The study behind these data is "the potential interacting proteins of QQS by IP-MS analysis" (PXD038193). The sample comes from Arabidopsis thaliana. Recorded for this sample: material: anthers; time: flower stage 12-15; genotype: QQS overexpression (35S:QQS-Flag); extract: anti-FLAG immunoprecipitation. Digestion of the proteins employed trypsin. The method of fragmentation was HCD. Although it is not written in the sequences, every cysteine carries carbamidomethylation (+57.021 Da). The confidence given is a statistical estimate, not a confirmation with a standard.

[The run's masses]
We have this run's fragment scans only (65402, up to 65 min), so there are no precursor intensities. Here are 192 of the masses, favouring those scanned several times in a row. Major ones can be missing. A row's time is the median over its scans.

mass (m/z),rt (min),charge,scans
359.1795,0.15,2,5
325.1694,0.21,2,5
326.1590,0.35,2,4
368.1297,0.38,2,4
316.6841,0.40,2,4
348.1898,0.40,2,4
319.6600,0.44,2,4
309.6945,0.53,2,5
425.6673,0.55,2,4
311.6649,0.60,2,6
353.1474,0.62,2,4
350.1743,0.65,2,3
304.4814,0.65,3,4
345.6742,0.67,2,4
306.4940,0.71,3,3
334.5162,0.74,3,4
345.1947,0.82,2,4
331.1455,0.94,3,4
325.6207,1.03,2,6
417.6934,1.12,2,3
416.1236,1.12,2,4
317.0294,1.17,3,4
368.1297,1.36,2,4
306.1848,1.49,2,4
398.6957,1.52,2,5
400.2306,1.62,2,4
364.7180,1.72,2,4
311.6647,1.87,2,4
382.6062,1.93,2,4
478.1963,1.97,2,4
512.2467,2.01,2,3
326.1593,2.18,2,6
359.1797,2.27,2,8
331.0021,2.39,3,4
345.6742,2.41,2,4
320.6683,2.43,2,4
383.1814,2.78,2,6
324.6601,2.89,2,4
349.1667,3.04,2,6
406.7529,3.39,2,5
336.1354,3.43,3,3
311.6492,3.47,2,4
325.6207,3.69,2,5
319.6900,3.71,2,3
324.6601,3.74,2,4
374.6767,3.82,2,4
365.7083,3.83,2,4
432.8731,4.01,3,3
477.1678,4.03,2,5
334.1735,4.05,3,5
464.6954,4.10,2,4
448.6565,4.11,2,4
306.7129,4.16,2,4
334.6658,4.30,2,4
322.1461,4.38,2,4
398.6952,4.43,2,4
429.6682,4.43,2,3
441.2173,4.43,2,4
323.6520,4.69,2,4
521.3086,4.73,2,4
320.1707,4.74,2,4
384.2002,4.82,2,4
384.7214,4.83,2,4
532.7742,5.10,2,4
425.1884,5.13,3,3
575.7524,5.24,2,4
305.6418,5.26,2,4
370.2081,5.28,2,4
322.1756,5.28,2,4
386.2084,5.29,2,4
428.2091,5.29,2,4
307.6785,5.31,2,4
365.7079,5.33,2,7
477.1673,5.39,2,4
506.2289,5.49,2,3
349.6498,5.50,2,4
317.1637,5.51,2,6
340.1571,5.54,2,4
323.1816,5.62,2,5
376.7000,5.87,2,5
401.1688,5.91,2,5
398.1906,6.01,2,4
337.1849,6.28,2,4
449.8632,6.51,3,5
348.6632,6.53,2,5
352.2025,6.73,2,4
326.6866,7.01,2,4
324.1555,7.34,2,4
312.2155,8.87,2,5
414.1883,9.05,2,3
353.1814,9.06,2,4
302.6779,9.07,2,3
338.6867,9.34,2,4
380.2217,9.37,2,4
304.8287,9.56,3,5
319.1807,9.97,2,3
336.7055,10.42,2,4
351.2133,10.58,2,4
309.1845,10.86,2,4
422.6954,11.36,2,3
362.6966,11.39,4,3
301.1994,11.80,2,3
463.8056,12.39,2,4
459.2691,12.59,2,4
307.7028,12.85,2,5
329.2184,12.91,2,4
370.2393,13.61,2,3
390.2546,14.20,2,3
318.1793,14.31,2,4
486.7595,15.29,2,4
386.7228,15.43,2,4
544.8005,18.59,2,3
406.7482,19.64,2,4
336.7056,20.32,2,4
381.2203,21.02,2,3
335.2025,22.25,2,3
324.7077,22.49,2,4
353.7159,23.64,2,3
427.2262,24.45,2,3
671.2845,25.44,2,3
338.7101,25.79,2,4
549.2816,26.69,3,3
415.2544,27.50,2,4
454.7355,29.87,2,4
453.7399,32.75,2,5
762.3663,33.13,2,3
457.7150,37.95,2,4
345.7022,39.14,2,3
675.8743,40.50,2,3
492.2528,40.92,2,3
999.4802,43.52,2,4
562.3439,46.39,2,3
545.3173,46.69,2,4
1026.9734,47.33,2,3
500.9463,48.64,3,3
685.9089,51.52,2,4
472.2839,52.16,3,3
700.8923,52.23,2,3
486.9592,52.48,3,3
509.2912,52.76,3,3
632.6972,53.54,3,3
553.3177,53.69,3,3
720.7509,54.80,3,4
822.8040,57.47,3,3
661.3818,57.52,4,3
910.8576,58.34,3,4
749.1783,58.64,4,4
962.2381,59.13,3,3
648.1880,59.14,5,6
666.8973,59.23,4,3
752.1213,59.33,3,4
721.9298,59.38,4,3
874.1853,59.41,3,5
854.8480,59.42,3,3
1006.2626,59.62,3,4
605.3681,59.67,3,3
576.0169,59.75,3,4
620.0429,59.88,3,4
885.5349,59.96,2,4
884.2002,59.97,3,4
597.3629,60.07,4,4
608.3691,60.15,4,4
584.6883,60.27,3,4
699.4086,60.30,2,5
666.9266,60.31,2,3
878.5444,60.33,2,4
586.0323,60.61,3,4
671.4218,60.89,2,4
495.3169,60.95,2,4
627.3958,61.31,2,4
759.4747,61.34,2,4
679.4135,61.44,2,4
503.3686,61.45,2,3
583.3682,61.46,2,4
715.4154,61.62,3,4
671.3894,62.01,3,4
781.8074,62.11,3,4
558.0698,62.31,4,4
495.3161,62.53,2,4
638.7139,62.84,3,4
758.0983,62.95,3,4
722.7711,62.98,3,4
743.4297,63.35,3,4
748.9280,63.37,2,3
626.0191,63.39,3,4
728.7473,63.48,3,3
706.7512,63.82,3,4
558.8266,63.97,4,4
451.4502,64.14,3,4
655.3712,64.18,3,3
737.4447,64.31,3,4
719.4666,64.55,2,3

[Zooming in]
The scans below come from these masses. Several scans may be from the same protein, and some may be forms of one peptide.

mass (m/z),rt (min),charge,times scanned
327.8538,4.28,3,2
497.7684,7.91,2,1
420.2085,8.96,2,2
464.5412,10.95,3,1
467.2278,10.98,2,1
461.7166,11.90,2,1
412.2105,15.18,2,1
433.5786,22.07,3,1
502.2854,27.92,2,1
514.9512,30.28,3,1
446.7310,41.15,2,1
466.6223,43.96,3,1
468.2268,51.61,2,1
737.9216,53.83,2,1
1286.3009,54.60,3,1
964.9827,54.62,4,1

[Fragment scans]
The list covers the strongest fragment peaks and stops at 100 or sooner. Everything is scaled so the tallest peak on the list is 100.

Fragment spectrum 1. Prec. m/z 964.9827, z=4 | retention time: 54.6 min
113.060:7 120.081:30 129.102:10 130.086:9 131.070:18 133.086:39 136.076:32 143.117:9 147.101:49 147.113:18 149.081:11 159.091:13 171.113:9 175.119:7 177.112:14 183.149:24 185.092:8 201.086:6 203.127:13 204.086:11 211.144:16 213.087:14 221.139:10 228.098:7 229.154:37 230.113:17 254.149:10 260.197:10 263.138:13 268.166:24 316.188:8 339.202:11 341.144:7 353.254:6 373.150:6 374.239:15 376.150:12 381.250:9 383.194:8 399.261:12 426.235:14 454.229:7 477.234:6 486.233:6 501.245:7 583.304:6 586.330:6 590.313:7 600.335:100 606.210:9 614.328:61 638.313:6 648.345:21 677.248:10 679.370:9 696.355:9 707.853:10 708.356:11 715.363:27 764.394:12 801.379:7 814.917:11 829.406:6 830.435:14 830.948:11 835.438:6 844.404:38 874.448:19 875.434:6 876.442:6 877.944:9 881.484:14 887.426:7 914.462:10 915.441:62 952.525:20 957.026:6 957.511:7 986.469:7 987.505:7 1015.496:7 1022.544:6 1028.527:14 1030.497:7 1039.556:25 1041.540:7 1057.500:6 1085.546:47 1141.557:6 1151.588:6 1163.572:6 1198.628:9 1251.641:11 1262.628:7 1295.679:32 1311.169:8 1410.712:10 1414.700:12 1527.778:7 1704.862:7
Peptide call: KGEWLPGLASPDYLTGSLAGDNGFDPLGLAEDPENLK
How sure: high
Peaks accounted for: [(147.11, "y1 +K"), (260.20, "y2 +L"), (374.24, "y3 +N"), (600.34, "y5 +PE"), (715.36, "y6 +D"), (844.40, "y7 +E"), (915.44, "y8 +A"), (1028.53, "y9 +L"), (1085.55, "y10 +G"), (1198.63, "y11 +L"), (1295.68, "y12 +P"), (648.35, "y12^2+"), (1410.71, "y13 +D"), (986.47, "y19^2+"), (501.25, "b4"), (614.33, "b5 +L"), (881.48, "b8 +PGL"), (952.53, "b9 +A"), (1039.56, "b10 +S"), (1251.64, "b12 +PD"), (1414.70, "b13 +Y"), (707.85, "b13^2+"), (1527.78, "b14 +L"), (764.39, "b14^2+"), (814.92, "b15^2+ +T"), (129.10, "y1-H2O"), (130.09, "y1-NH3"), (583.30, "y5-NH3"), (149.08, "b3-H2O^2+"), (877.94, "b17-H2O^2+"), (1141.56, "b23-H2O^2+"), (586.33, "a5"), (143.12, "int GL-CO"), (171.11, "int GL"), (183.15, "int LP-CO"), (185.09, "int SP"), (201.09, "int AE"), (211.14, "int LP"), (213.09, "int PD"), (268.17, "int LPG"), (339.20, "int PGLA"), (341.14, "int PEN"), (373.15, "int GEW"), (376.15, "int PDY"), (381.25, "int LPGL"), (383.19, "int DPLG"), (426.24, "int PGLAS"), (454.23, "int PENL"), (486.23, "int GEWL"), (120.08, "immonium F"), (136.08, "immonium Y"), (159.09, "immonium W"), (708.36, "b13^2+ isotope")]

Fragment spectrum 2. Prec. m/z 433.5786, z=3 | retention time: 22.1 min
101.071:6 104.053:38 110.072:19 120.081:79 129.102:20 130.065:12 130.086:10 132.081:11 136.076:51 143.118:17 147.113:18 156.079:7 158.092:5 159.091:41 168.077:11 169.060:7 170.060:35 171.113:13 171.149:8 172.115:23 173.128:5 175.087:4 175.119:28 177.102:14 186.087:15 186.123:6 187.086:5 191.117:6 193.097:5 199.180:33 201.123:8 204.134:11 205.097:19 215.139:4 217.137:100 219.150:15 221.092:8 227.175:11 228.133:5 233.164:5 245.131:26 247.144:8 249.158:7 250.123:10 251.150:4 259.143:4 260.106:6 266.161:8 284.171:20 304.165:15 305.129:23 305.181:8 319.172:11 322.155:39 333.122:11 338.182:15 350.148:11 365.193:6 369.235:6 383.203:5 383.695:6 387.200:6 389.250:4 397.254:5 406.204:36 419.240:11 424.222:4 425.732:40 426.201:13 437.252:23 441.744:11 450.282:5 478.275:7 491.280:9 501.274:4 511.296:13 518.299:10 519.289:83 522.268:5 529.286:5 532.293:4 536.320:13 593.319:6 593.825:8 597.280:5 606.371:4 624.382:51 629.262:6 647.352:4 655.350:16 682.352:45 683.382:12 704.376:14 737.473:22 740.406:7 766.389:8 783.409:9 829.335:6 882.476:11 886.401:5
Peptide call: LGFVVQHNVTGK
How sure: high
Peaks accounted for: [(147.11, "y1 +K"), (204.13, "y2 +G"), (305.18, "y3 +T"), (518.30, "y5 +NV"), (655.35, "y6 +H"), (783.41, "y7 +Q"), (882.48, "y8 +V"), (441.74, "y8^2+"), (491.28, "y9^2+ +V"), (593.32, "y11^2+ +GF"), (171.11, "b2 +LG"), (129.10, "y1-H2O"), (130.09, "y1-NH3"), (186.12, "y2-H2O"), (501.27, "y5-NH3"), (319.17, "y6-H2O^2+"), (766.39, "y7-NH3"), (383.20, "y7-H2O^2+"), (383.70, "y7-NH3^2+"), (143.12, "a2"), (101.07, "immonium Q"), (110.07, "immonium H"), (120.08, "immonium F"), (593.83, "y11^2+ isotope")]

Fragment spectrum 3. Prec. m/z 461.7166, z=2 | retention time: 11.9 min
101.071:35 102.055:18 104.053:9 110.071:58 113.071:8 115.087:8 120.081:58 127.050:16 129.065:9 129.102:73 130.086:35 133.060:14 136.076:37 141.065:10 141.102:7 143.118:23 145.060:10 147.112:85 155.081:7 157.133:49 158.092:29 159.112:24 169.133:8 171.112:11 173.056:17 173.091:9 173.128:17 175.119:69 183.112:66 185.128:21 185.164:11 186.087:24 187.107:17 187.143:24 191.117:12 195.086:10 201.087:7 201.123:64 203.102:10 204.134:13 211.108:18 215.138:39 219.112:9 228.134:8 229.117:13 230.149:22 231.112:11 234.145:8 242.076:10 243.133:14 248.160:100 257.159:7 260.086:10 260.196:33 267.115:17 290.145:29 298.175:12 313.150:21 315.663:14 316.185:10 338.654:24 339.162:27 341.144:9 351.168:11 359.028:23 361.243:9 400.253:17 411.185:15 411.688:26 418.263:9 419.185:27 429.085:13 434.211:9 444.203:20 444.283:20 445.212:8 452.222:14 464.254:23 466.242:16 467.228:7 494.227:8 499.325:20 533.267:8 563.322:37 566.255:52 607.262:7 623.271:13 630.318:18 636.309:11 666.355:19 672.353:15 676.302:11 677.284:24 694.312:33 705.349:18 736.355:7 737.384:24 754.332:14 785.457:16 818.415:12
Peptide call: EVQFEDR
How sure: medium
Peaks accounted for: [(175.12, "y1 +R"), (290.15, "y2 +D"), (419.19, "y3 +E"), (566.26, "y4 +F"), (694.31, "y5 +Q"), (229.12, "b2 +EV"), (158.09, "y1-NH3"), (676.30, "y5-H2O"), (677.28, "y5-NH3"), (338.65, "y5-H2O^2+"), (211.11, "b2-H2O"), (339.16, "b3-H2O"), (102.06, "a1"), (201.12, "a2"), (101.07, "immonium Q"), (120.08, "immonium F")]

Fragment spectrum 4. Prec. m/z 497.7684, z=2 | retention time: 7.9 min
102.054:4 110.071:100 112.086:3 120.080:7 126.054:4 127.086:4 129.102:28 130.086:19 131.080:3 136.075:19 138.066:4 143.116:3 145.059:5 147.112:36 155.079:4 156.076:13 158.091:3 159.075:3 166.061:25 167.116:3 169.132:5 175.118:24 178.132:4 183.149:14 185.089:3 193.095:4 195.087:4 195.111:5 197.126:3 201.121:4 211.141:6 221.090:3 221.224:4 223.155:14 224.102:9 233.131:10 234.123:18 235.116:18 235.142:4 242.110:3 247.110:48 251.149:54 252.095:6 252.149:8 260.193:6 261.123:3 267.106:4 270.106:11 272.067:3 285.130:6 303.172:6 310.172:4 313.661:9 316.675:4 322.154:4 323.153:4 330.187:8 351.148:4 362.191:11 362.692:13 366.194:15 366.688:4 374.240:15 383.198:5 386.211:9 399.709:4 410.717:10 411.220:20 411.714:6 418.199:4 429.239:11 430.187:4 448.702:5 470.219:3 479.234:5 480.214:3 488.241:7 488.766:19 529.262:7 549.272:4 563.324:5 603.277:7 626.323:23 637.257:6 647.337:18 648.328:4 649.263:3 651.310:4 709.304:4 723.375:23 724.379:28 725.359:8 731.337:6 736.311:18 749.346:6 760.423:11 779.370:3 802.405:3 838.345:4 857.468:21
Peptide call: HPIASDAGVK
How sure: high
Peaks accounted for: [(147.11, "y1 +K"), (374.24, "y4 +AGV"), (647.34, "y7 +ASD"), (760.42, "y8 +I"), (857.47, "y9 +P"), (429.24, "y9^2+"), (235.12, "b2 +HP"), (749.35, "b8"), (129.10, "y1-H2O"), (130.09, "y1-NH3"), (330.19, "b3-H2O"), (603.28, "b6-H2O"), (731.34, "b8-H2O"), (488.77, "precursor-H2O^2+"), (110.07, "immonium H")]

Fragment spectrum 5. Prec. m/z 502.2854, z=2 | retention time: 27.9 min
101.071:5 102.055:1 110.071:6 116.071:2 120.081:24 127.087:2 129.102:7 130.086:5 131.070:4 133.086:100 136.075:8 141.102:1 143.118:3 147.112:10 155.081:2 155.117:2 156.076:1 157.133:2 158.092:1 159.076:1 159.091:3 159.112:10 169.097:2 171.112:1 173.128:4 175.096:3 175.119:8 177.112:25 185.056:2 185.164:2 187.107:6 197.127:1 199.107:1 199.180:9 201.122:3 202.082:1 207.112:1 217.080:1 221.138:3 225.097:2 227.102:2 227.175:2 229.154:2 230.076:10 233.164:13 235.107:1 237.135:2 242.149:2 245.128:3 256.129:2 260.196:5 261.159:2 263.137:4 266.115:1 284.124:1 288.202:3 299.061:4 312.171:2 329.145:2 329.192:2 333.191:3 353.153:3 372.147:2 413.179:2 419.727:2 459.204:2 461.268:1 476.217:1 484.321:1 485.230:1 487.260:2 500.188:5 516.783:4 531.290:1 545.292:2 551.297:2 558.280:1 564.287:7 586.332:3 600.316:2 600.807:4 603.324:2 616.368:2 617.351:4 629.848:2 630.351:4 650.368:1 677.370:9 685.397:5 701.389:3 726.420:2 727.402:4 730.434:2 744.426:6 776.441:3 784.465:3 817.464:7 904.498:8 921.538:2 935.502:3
Peptide call: VSSLEEVIK
How sure: fairly high
Peaks accounted for: [(147.11, "y1 +K"), (260.20, "y2 +I"), (617.35, "y5 +EEV"), (730.43, "y6 +L"), (817.46, "y7 +S"), (904.50, "y8 +S"), (187.11, "b2 +VS"), (129.10, "y1-H2O"), (130.09, "y1-NH3"), (600.32, "y5-NH3"), (169.10, "b2-H2O"), (256.13, "b3-H2O"), (159.11, "a2"), (102.06, "immonium E")]

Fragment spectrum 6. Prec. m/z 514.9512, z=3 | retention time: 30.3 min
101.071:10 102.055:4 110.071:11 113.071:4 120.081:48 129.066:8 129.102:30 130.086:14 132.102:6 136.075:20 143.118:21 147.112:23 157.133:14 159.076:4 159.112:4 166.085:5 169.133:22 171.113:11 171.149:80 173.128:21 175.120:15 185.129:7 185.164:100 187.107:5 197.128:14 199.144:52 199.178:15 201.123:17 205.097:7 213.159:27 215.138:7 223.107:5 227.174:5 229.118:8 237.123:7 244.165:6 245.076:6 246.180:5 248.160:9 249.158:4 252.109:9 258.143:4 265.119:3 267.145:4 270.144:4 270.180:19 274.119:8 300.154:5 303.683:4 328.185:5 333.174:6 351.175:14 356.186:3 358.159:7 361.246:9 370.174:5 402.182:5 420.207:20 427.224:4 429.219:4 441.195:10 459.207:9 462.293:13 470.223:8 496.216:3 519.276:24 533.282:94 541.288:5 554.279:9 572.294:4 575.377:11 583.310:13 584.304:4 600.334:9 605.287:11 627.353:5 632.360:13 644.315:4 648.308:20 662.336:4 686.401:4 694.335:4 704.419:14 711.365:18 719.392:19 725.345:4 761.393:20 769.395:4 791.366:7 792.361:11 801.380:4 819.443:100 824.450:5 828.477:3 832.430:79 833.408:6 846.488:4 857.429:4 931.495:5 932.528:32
Peptide call: KPEDLQLSIVSGEK
How sure: fairly high
Peaks accounted for: [(147.11, "y1 +K"), (333.17, "y3 +GE"), (420.21, "y4 +S"), (519.28, "y5 +V"), (632.36, "y6 +I"), (719.39, "y7 +S"), (470.22, "b4"), (583.31, "b5 +L"), (711.37, "b6 +Q"), (356.19, "b6^2+"), (824.45, "b7 +L"), (129.10, "y1-H2O"), (130.09, "y1-NH3"), (258.14, "y2-H2O"), (694.34, "b6-NH3"), (101.07, "immonium Q"), (102.06, "immonium E")]

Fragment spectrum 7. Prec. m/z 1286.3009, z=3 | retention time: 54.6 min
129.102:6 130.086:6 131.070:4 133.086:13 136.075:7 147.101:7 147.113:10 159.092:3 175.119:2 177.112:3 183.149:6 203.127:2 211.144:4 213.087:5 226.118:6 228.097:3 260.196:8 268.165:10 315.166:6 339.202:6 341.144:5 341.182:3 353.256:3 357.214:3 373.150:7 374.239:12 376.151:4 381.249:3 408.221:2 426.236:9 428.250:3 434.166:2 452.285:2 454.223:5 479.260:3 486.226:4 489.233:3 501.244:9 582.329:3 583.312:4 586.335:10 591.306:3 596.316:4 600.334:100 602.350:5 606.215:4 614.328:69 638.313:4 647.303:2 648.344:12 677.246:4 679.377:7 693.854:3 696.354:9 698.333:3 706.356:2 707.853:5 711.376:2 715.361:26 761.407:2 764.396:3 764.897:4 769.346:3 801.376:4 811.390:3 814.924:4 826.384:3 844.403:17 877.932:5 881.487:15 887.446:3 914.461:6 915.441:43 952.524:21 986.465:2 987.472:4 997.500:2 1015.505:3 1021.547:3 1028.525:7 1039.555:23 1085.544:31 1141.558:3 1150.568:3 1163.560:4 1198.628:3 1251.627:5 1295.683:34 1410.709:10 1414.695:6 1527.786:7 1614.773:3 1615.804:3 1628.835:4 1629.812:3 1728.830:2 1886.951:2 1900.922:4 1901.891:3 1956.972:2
The same neutral mass as scan 1, at another charge and at about the same time. The peaks in common include scan 1's y8, y9, y10, y11, y12, y12^2+, y13 and y19^2+.
Peptide call: KGEWLPGLASPDYLTGSLAGDNGFDPLGLAEDPENLK
How sure: high
Peaks accounted for: [(147.11, "y1 +K"), (260.20, "y2 +L"), (374.24, "y3 +N"), (600.33, "y5 +PE"), (715.36, "y6 +D"), (844.40, "y7 +E"), (915.44, "y8 +A"), (1028.53, "y9 +L"), (1085.54, "y10 +G"), (1198.63, "y11 +L"), (1295.68, "y12 +P"), (648.34, "y12^2+"), (1410.71, "y13 +D"), (1728.83, "y16 +NGF"), (986.47, "y19^2+ +AGD"), (315.17, "b3 +KGE"), (501.24, "b4 +W"), (614.33, "b5 +L"), (711.38, "b6 +P"), (881.49, "b8 +GL"), (952.52, "b9 +A"), (1039.56, "b10 +S"), (1251.63, "b12 +PD"), (1414.70, "b13 +Y"), (707.85, "b13^2+"), (1527.79, "b14 +L"), (764.40, "b14^2+"), (1628.84, "b15 +T"), (814.92, "b15^2+"), (1150.57, "b23^2+"), (129.10, "y1-H2O"), (130.09, "y1-NH3"), (357.21, "y3-NH3"), (582.33, "y5-H2O"), (583.31, "y5-NH3"), (698.33, "y6-NH3"), (591.31, "y11-NH3^2+"), (596.32, "b5-H2O"), (1021.55, "b10-H2O"), (877.93, "b17-H2O^2+"), (1141.56, "b23-H2O^2+"), (586.34, "a5"), (183.15, "int LP-CO"), (211.14, "int LP"), (213.09, "int PD"), (268.17, "int LPG"), (339.20, "int PGLA"), (341.14, "int PEN"), (373.15, "int GEW"), (376.15, "int PDY"), (381.25, "int LPGL"), (426.24, "int PGLAS"), (434.17, "int DNGF"), (452.29, "int PLGLA"), (489.23, "int PDYL"), (647.30, "int PDYLTG"), (136.08, "immonium Y"), (159.09, "immonium W"), (764.90, "b14^2+ isotope")]

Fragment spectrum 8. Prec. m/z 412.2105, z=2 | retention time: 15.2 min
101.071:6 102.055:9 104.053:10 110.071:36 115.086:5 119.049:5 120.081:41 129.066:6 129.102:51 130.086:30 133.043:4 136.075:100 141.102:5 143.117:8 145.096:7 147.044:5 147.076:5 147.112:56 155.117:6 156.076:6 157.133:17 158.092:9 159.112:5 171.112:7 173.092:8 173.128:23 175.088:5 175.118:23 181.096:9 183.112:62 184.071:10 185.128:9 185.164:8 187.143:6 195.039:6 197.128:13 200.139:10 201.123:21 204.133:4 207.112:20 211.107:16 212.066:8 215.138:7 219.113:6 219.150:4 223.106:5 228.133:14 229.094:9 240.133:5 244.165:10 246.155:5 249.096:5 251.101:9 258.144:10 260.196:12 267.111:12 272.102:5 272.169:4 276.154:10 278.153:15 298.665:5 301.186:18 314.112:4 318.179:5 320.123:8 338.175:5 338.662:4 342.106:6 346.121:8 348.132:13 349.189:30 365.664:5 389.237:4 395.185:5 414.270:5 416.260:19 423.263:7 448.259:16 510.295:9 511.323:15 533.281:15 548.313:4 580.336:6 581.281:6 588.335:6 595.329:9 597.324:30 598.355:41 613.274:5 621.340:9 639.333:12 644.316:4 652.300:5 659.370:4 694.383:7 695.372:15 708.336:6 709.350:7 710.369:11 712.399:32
Peptide call: NNFVAMK
How sure: fairly high
Peaks accounted for: [(147.11, "y1 +K"), (278.15, "y2 +M"), (349.19, "y3 +A"), (448.26, "y4 +V"), (595.33, "y5 +F"), (229.09, "b2 +NN"), (129.10, "y1-H2O"), (130.09, "y1-NH3"), (212.07, "b2-NH3"), (104.05, "immonium M"), (120.08, "immonium F")]

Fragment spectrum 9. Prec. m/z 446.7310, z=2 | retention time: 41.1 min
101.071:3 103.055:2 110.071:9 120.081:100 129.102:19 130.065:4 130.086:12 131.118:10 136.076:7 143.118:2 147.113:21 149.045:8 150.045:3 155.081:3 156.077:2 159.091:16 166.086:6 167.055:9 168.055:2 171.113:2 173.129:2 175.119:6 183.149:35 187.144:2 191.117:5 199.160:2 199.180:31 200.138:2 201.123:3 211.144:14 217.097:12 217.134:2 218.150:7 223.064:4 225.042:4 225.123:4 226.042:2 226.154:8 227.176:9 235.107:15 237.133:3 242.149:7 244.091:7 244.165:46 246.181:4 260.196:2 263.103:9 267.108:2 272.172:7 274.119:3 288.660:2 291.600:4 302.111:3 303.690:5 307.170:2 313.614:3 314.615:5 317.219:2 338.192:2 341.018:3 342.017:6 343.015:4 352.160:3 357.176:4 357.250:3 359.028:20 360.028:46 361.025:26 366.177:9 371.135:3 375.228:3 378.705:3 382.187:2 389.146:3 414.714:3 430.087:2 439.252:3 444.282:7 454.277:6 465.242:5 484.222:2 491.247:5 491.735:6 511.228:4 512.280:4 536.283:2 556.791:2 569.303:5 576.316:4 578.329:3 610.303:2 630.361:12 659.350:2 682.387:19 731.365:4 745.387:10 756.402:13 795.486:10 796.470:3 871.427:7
Peptide call: FDWSLPK
How sure: high
Peaks accounted for: [(147.11, "y1 +K"), (244.17, "y2 +P"), (357.25, "y3 +L"), (444.28, "y4 +S"), (630.36, "y5 +W"), (745.39, "y6 +D"), (263.10, "b2 +FD"), (129.10, "y1-H2O"), (130.09, "y1-NH3"), (226.15, "y2-H2O"), (307.17, "y5-NH3^2+"), (235.11, "a2"), (371.14, "int DWS-H2O"), (389.15, "int DWS"), (120.08, "immonium F"), (159.09, "immonium W")]
Probably mixed in: LLLQDPFHEVK/3 at m/z 446.92, with b2 227.18, y2 246.18, y4 512.28, y5 659.35, y6 756.40, y7 871.43

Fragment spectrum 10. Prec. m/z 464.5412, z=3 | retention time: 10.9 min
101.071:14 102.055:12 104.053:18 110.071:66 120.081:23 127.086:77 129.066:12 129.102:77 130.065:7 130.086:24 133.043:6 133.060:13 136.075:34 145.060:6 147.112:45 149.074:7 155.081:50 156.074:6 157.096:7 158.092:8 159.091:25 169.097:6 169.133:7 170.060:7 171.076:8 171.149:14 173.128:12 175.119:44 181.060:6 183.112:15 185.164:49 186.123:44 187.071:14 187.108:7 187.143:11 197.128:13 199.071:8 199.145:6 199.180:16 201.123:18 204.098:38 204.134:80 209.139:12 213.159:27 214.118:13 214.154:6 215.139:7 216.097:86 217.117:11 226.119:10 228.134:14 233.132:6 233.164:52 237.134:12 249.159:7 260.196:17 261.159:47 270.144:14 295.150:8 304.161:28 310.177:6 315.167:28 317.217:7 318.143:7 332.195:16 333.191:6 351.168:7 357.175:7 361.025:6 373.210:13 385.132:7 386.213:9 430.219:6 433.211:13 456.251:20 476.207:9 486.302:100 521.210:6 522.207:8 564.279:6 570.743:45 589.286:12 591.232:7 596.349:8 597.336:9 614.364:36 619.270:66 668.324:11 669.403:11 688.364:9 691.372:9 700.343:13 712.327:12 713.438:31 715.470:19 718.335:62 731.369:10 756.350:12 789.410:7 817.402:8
Peptide call: GPPPGDDHWGSNR
How sure: fairly high
Peaks accounted for: [(175.12, "y1 +R"), (433.21, "y4 +GSN"), (756.35, "y6 +HW"), (570.74, "y10^2+"), (619.27, "y11^2+ +P"), (155.08, "b2 +GP"), (158.09, "y1-NH3"), (127.09, "a2"), (385.13, "int PGDD"), (110.07, "immonium H"), (159.09, "immonium W")]

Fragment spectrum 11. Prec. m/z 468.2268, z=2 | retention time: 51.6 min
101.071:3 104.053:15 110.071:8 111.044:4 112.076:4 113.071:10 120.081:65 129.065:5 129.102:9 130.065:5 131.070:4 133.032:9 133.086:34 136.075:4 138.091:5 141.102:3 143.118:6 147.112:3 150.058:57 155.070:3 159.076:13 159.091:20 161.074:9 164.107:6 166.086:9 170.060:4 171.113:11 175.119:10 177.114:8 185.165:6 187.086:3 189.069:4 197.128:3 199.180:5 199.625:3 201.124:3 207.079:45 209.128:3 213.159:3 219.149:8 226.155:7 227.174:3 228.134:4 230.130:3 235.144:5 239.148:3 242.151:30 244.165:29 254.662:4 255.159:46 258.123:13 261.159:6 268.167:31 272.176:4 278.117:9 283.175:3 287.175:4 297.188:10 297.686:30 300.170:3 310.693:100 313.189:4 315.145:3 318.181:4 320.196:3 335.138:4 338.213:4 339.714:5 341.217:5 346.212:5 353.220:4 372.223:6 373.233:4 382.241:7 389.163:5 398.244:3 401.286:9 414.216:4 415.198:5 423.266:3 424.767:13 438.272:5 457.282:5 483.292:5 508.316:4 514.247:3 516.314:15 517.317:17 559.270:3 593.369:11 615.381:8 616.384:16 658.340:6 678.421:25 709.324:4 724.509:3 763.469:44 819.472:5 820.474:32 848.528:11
Peptide call: WAMLGVAGM
How sure: high
Peaks accounted for: [(150.06, "y1 +M"), (207.08, "y2 +G"), (278.12, "y3 +A"), (258.12, "b2 +WA"), (389.16, "b3 +M"), (559.27, "b5 +LG"), (658.34, "b6 +V"), (189.07, "y2-H2O"), (230.13, "a2"), (104.05, "immonium M"), (159.09, "immonium W")]

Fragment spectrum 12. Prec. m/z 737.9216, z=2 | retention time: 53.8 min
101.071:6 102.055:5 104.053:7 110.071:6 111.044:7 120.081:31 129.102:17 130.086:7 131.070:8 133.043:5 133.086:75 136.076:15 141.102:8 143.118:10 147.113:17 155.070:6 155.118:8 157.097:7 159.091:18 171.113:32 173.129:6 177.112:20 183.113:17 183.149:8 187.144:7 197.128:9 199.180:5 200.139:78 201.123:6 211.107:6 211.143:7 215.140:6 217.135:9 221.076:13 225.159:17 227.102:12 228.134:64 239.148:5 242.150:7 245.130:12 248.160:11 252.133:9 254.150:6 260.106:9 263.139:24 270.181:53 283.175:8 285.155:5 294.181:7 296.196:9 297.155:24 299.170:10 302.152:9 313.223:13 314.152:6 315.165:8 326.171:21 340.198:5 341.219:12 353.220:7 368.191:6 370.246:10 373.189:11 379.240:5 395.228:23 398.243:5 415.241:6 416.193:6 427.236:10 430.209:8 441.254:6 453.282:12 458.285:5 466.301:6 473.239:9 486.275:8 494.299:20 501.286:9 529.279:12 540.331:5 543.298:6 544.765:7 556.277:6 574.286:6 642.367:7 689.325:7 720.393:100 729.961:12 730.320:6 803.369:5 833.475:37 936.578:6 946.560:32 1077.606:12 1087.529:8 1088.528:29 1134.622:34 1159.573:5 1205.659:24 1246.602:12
Peptide call: LGVAGMLLPEVFTK
How sure: high
Peaks accounted for: [(147.11, "y1 +K"), (248.16, "y2 +T"), (395.23, "y3 +F"), (494.30, "y4 +V"), (720.39, "y6 +PE"), (833.48, "y7 +L"), (946.56, "y8 +L"), (1077.61, "y9 +M"), (1134.62, "y10 +G"), (1205.66, "y11 +A"), (171.11, "b2 +LG"), (270.18, "b3 +V"), (341.22, "b4 +A"), (398.24, "b5 +G"), (529.28, "b6 +M"), (642.37, "b7 +L"), (129.10, "y1-H2O"), (130.09, "y1-NH3"), (143.12, "a2"), (313.22, "a4"), (370.25, "a5"), (501.29, "a6"), (228.13, "int GVA"), (260.11, "int AGM"), (285.16, "int GVAG"), (302.15, "int GML"), (326.17, "int PEV"), (373.19, "int AGML"), (415.24, "int GMLL"), (473.24, "int PEVF"), (574.29, "int PEVFT"), (102.06, "immonium E"), (104.05, "immonium M"), (120.08, "immonium F")]

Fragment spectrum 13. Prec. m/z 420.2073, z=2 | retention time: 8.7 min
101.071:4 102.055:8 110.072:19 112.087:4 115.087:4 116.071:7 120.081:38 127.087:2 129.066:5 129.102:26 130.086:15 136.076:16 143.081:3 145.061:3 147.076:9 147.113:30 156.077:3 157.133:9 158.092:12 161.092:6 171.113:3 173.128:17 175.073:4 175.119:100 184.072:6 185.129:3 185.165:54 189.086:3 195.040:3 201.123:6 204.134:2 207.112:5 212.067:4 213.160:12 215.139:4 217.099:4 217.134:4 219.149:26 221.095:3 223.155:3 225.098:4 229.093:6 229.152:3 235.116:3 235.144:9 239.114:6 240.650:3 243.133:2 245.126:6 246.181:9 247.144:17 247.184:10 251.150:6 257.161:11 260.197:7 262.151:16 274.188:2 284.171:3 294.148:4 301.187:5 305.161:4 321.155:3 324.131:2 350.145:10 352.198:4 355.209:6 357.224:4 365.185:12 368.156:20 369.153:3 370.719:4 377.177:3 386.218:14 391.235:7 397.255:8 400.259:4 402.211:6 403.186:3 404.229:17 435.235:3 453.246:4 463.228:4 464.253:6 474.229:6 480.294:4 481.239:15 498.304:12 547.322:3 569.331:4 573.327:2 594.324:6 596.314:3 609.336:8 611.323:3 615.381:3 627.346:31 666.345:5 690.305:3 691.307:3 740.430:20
Relative to scan 8, the neutral mass is about 15.99 Da heavier. Shared peaks include scan 8's b2 and y1. Moved by the same mass: that scan's y2 to 294.15, y3 to 365.19, y4 to 464.25, y5 to 611.32.
Peptide call: NNFVAM(ox)K
How sure: fairly high
Peaks accounted for: [(147.11, "y1 +K"), (294.15, "y2 +M(ox)"), (365.19, "y3 +A"), (464.25, "y4 +V"), (611.32, "y5 +F"), (229.09, "b2 +NN"), (129.10, "y1-H2O"), (130.09, "y1-NH3"), (301.19, "y3-CH4SO"), (547.32, "y5-CH4SO"), (212.07, "b2-NH3"), (120.08, "immonium F")]

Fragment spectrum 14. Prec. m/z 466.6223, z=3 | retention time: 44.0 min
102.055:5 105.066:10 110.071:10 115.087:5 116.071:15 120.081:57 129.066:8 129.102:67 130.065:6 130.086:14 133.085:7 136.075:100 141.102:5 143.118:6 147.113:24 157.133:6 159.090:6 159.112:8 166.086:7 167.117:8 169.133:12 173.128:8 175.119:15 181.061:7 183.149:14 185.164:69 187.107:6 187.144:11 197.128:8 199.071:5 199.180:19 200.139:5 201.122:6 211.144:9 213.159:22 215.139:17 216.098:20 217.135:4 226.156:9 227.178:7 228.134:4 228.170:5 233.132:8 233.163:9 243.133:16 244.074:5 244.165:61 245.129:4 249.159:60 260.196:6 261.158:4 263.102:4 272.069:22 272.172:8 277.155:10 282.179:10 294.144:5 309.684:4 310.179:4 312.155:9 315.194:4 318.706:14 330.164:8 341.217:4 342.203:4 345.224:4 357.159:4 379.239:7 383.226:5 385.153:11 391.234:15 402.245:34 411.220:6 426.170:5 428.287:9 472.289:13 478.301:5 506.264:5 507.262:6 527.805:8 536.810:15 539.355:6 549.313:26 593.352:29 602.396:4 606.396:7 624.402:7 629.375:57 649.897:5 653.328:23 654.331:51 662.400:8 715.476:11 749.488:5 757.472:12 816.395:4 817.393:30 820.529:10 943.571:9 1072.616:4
Peptide call: VIIESVKPFLPR
How sure: high
Peaks accounted for: [(175.12, "y1 +R"), (272.17, "y2 +P"), (629.38, "y5 +PFL"), (315.19, "y5^2+"), (757.47, "y6 +K"), (379.24, "y6^2+"), (943.57, "y8 +SV"), (472.29, "y8^2+"), (1072.62, "y9 +E"), (536.81, "y9^2+"), (593.35, "y10^2+ +I"), (649.90, "y11^2+ +I"), (213.16, "b2 +VI"), (527.81, "y9-H2O^2+"), (185.16, "a2"), (312.16, "int IES-H2O"), (330.16, "int IES"), (102.06, "immonium E"), (120.08, "immonium F")]

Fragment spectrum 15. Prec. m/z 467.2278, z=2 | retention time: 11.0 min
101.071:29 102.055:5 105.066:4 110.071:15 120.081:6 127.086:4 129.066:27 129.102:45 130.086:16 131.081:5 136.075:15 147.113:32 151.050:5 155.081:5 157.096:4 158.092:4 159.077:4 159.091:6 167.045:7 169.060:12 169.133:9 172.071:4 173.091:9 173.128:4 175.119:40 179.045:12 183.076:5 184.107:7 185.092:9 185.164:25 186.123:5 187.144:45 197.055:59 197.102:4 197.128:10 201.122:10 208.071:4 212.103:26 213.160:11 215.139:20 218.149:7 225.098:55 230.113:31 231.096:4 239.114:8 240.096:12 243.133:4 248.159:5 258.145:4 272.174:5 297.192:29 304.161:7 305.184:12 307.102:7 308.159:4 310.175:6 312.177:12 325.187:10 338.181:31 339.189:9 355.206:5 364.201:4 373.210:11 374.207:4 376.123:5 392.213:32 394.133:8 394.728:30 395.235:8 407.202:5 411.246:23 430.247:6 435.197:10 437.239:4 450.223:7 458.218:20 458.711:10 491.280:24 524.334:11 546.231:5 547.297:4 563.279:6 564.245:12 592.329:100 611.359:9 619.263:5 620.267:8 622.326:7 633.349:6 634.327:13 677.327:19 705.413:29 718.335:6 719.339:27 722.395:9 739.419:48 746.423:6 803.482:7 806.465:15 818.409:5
Peptide call: QQLEMER
How sure: fairly high
Peaks accounted for: [(175.12, "y1 +R"), (304.16, "y2 +E"), (435.20, "y3 +M"), (564.25, "y4 +E"), (677.33, "y5 +L"), (158.09, "y1-NH3"), (546.23, "y4-H2O"), (239.11, "b2-H2O"), (240.10, "b2-NH3"), (101.07, "a1"), (458.22, "precursor-H2O^2+"), (458.71, "precursor-NH3^2+"), (102.06, "immonium E")]

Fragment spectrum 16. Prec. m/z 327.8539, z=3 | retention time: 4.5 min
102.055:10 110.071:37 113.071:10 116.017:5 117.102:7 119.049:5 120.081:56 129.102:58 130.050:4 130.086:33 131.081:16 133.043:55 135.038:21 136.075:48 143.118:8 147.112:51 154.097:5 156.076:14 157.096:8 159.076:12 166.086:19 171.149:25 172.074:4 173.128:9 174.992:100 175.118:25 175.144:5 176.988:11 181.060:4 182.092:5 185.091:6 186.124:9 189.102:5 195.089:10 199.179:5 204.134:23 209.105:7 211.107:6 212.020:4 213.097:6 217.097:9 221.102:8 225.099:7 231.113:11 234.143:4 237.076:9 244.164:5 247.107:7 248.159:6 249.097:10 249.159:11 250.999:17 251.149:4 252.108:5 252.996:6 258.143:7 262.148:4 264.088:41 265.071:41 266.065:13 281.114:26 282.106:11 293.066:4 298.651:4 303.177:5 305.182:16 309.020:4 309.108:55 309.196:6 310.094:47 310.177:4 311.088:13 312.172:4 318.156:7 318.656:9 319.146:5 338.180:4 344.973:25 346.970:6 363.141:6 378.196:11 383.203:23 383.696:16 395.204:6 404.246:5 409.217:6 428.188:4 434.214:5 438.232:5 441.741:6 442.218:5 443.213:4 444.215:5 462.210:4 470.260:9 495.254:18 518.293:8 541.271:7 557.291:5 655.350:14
Against scan 2, this peptide measures about 317.17 Da lighter. The peaks in common include that scan's y1, y2, y3, y5, y6 and y8^2+.
Peptide call: VVQHNVTGK
How sure: high
Peaks accounted for: [(147.11, "y1 +K"), (204.13, "y2 +G"), (305.18, "y3 +T"), (404.25, "y4 +V"), (518.29, "y5 +N"), (655.35, "y6 +H"), (441.74, "y8^2+ +VQ"), (129.10, "y1-H2O"), (130.09, "y1-NH3"), (186.12, "y2-H2O"), (383.20, "y7-H2O^2+"), (383.70, "y7-NH3^2+"), (310.18, "b3-NH3"), (409.22, "b8-H2O^2+"), (171.15, "a2"), (110.07, "immonium H")]

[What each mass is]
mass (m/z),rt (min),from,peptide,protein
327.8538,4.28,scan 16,VVQHNVTGK,LHCA4
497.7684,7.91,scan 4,HPIASDAGVK,IMPDH
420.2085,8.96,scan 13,NNFVAM(ox)K,TIF3A1
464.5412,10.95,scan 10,GPPPGDDHWGSNR,TIF3A1
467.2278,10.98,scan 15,QQLEMER,TIF3A1
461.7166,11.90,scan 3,EVQFEDR (uncertain),"RABG3F (or a close relative), if the peptide is right"
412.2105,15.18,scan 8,NNFVAMK,TIF3A1
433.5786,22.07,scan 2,LGFVVQHNVTGK,LHCA4
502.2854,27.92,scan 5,VSSLEEVIK,TIF3A1
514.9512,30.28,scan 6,KPEDLQLSIVSGEK,TIF3A1
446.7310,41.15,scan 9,FDWSLPK,CYP83B1
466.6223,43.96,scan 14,VIIESVKPFLPR,a variant or close relative of DWA2
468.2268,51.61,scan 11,WAMLGVAGM,LHCA4
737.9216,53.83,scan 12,LGVAGMLLPEVFTK,LHCA4
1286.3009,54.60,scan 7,KGEWLPGLASPDYLTGSLAGDNGFDPLGLAEDPENLK,LHCA4
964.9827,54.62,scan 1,KGEWLPGLASPDYLTGSLAGDNGFDPLGLAEDPENLK,LHCA4

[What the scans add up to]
- Scans 1, 2, 7, 11, 12 and 16: 5 peptides of Chlorophyll a-b binding protein 4, chloroplastic (LHCA4, P27521). These scans cover residues 54-90, 102-118 and 217-228 of its 251 residues.
- Scans 5, 6, 8, 10, 13 and 15: 5 peptides of Eukaryotic translation initiation factor 3 subunit A (TIF3A1, Q9LD55). These scans cover residues 82-90, 124-137, 492-498, 581-587 and 925-937 of its 987 residues.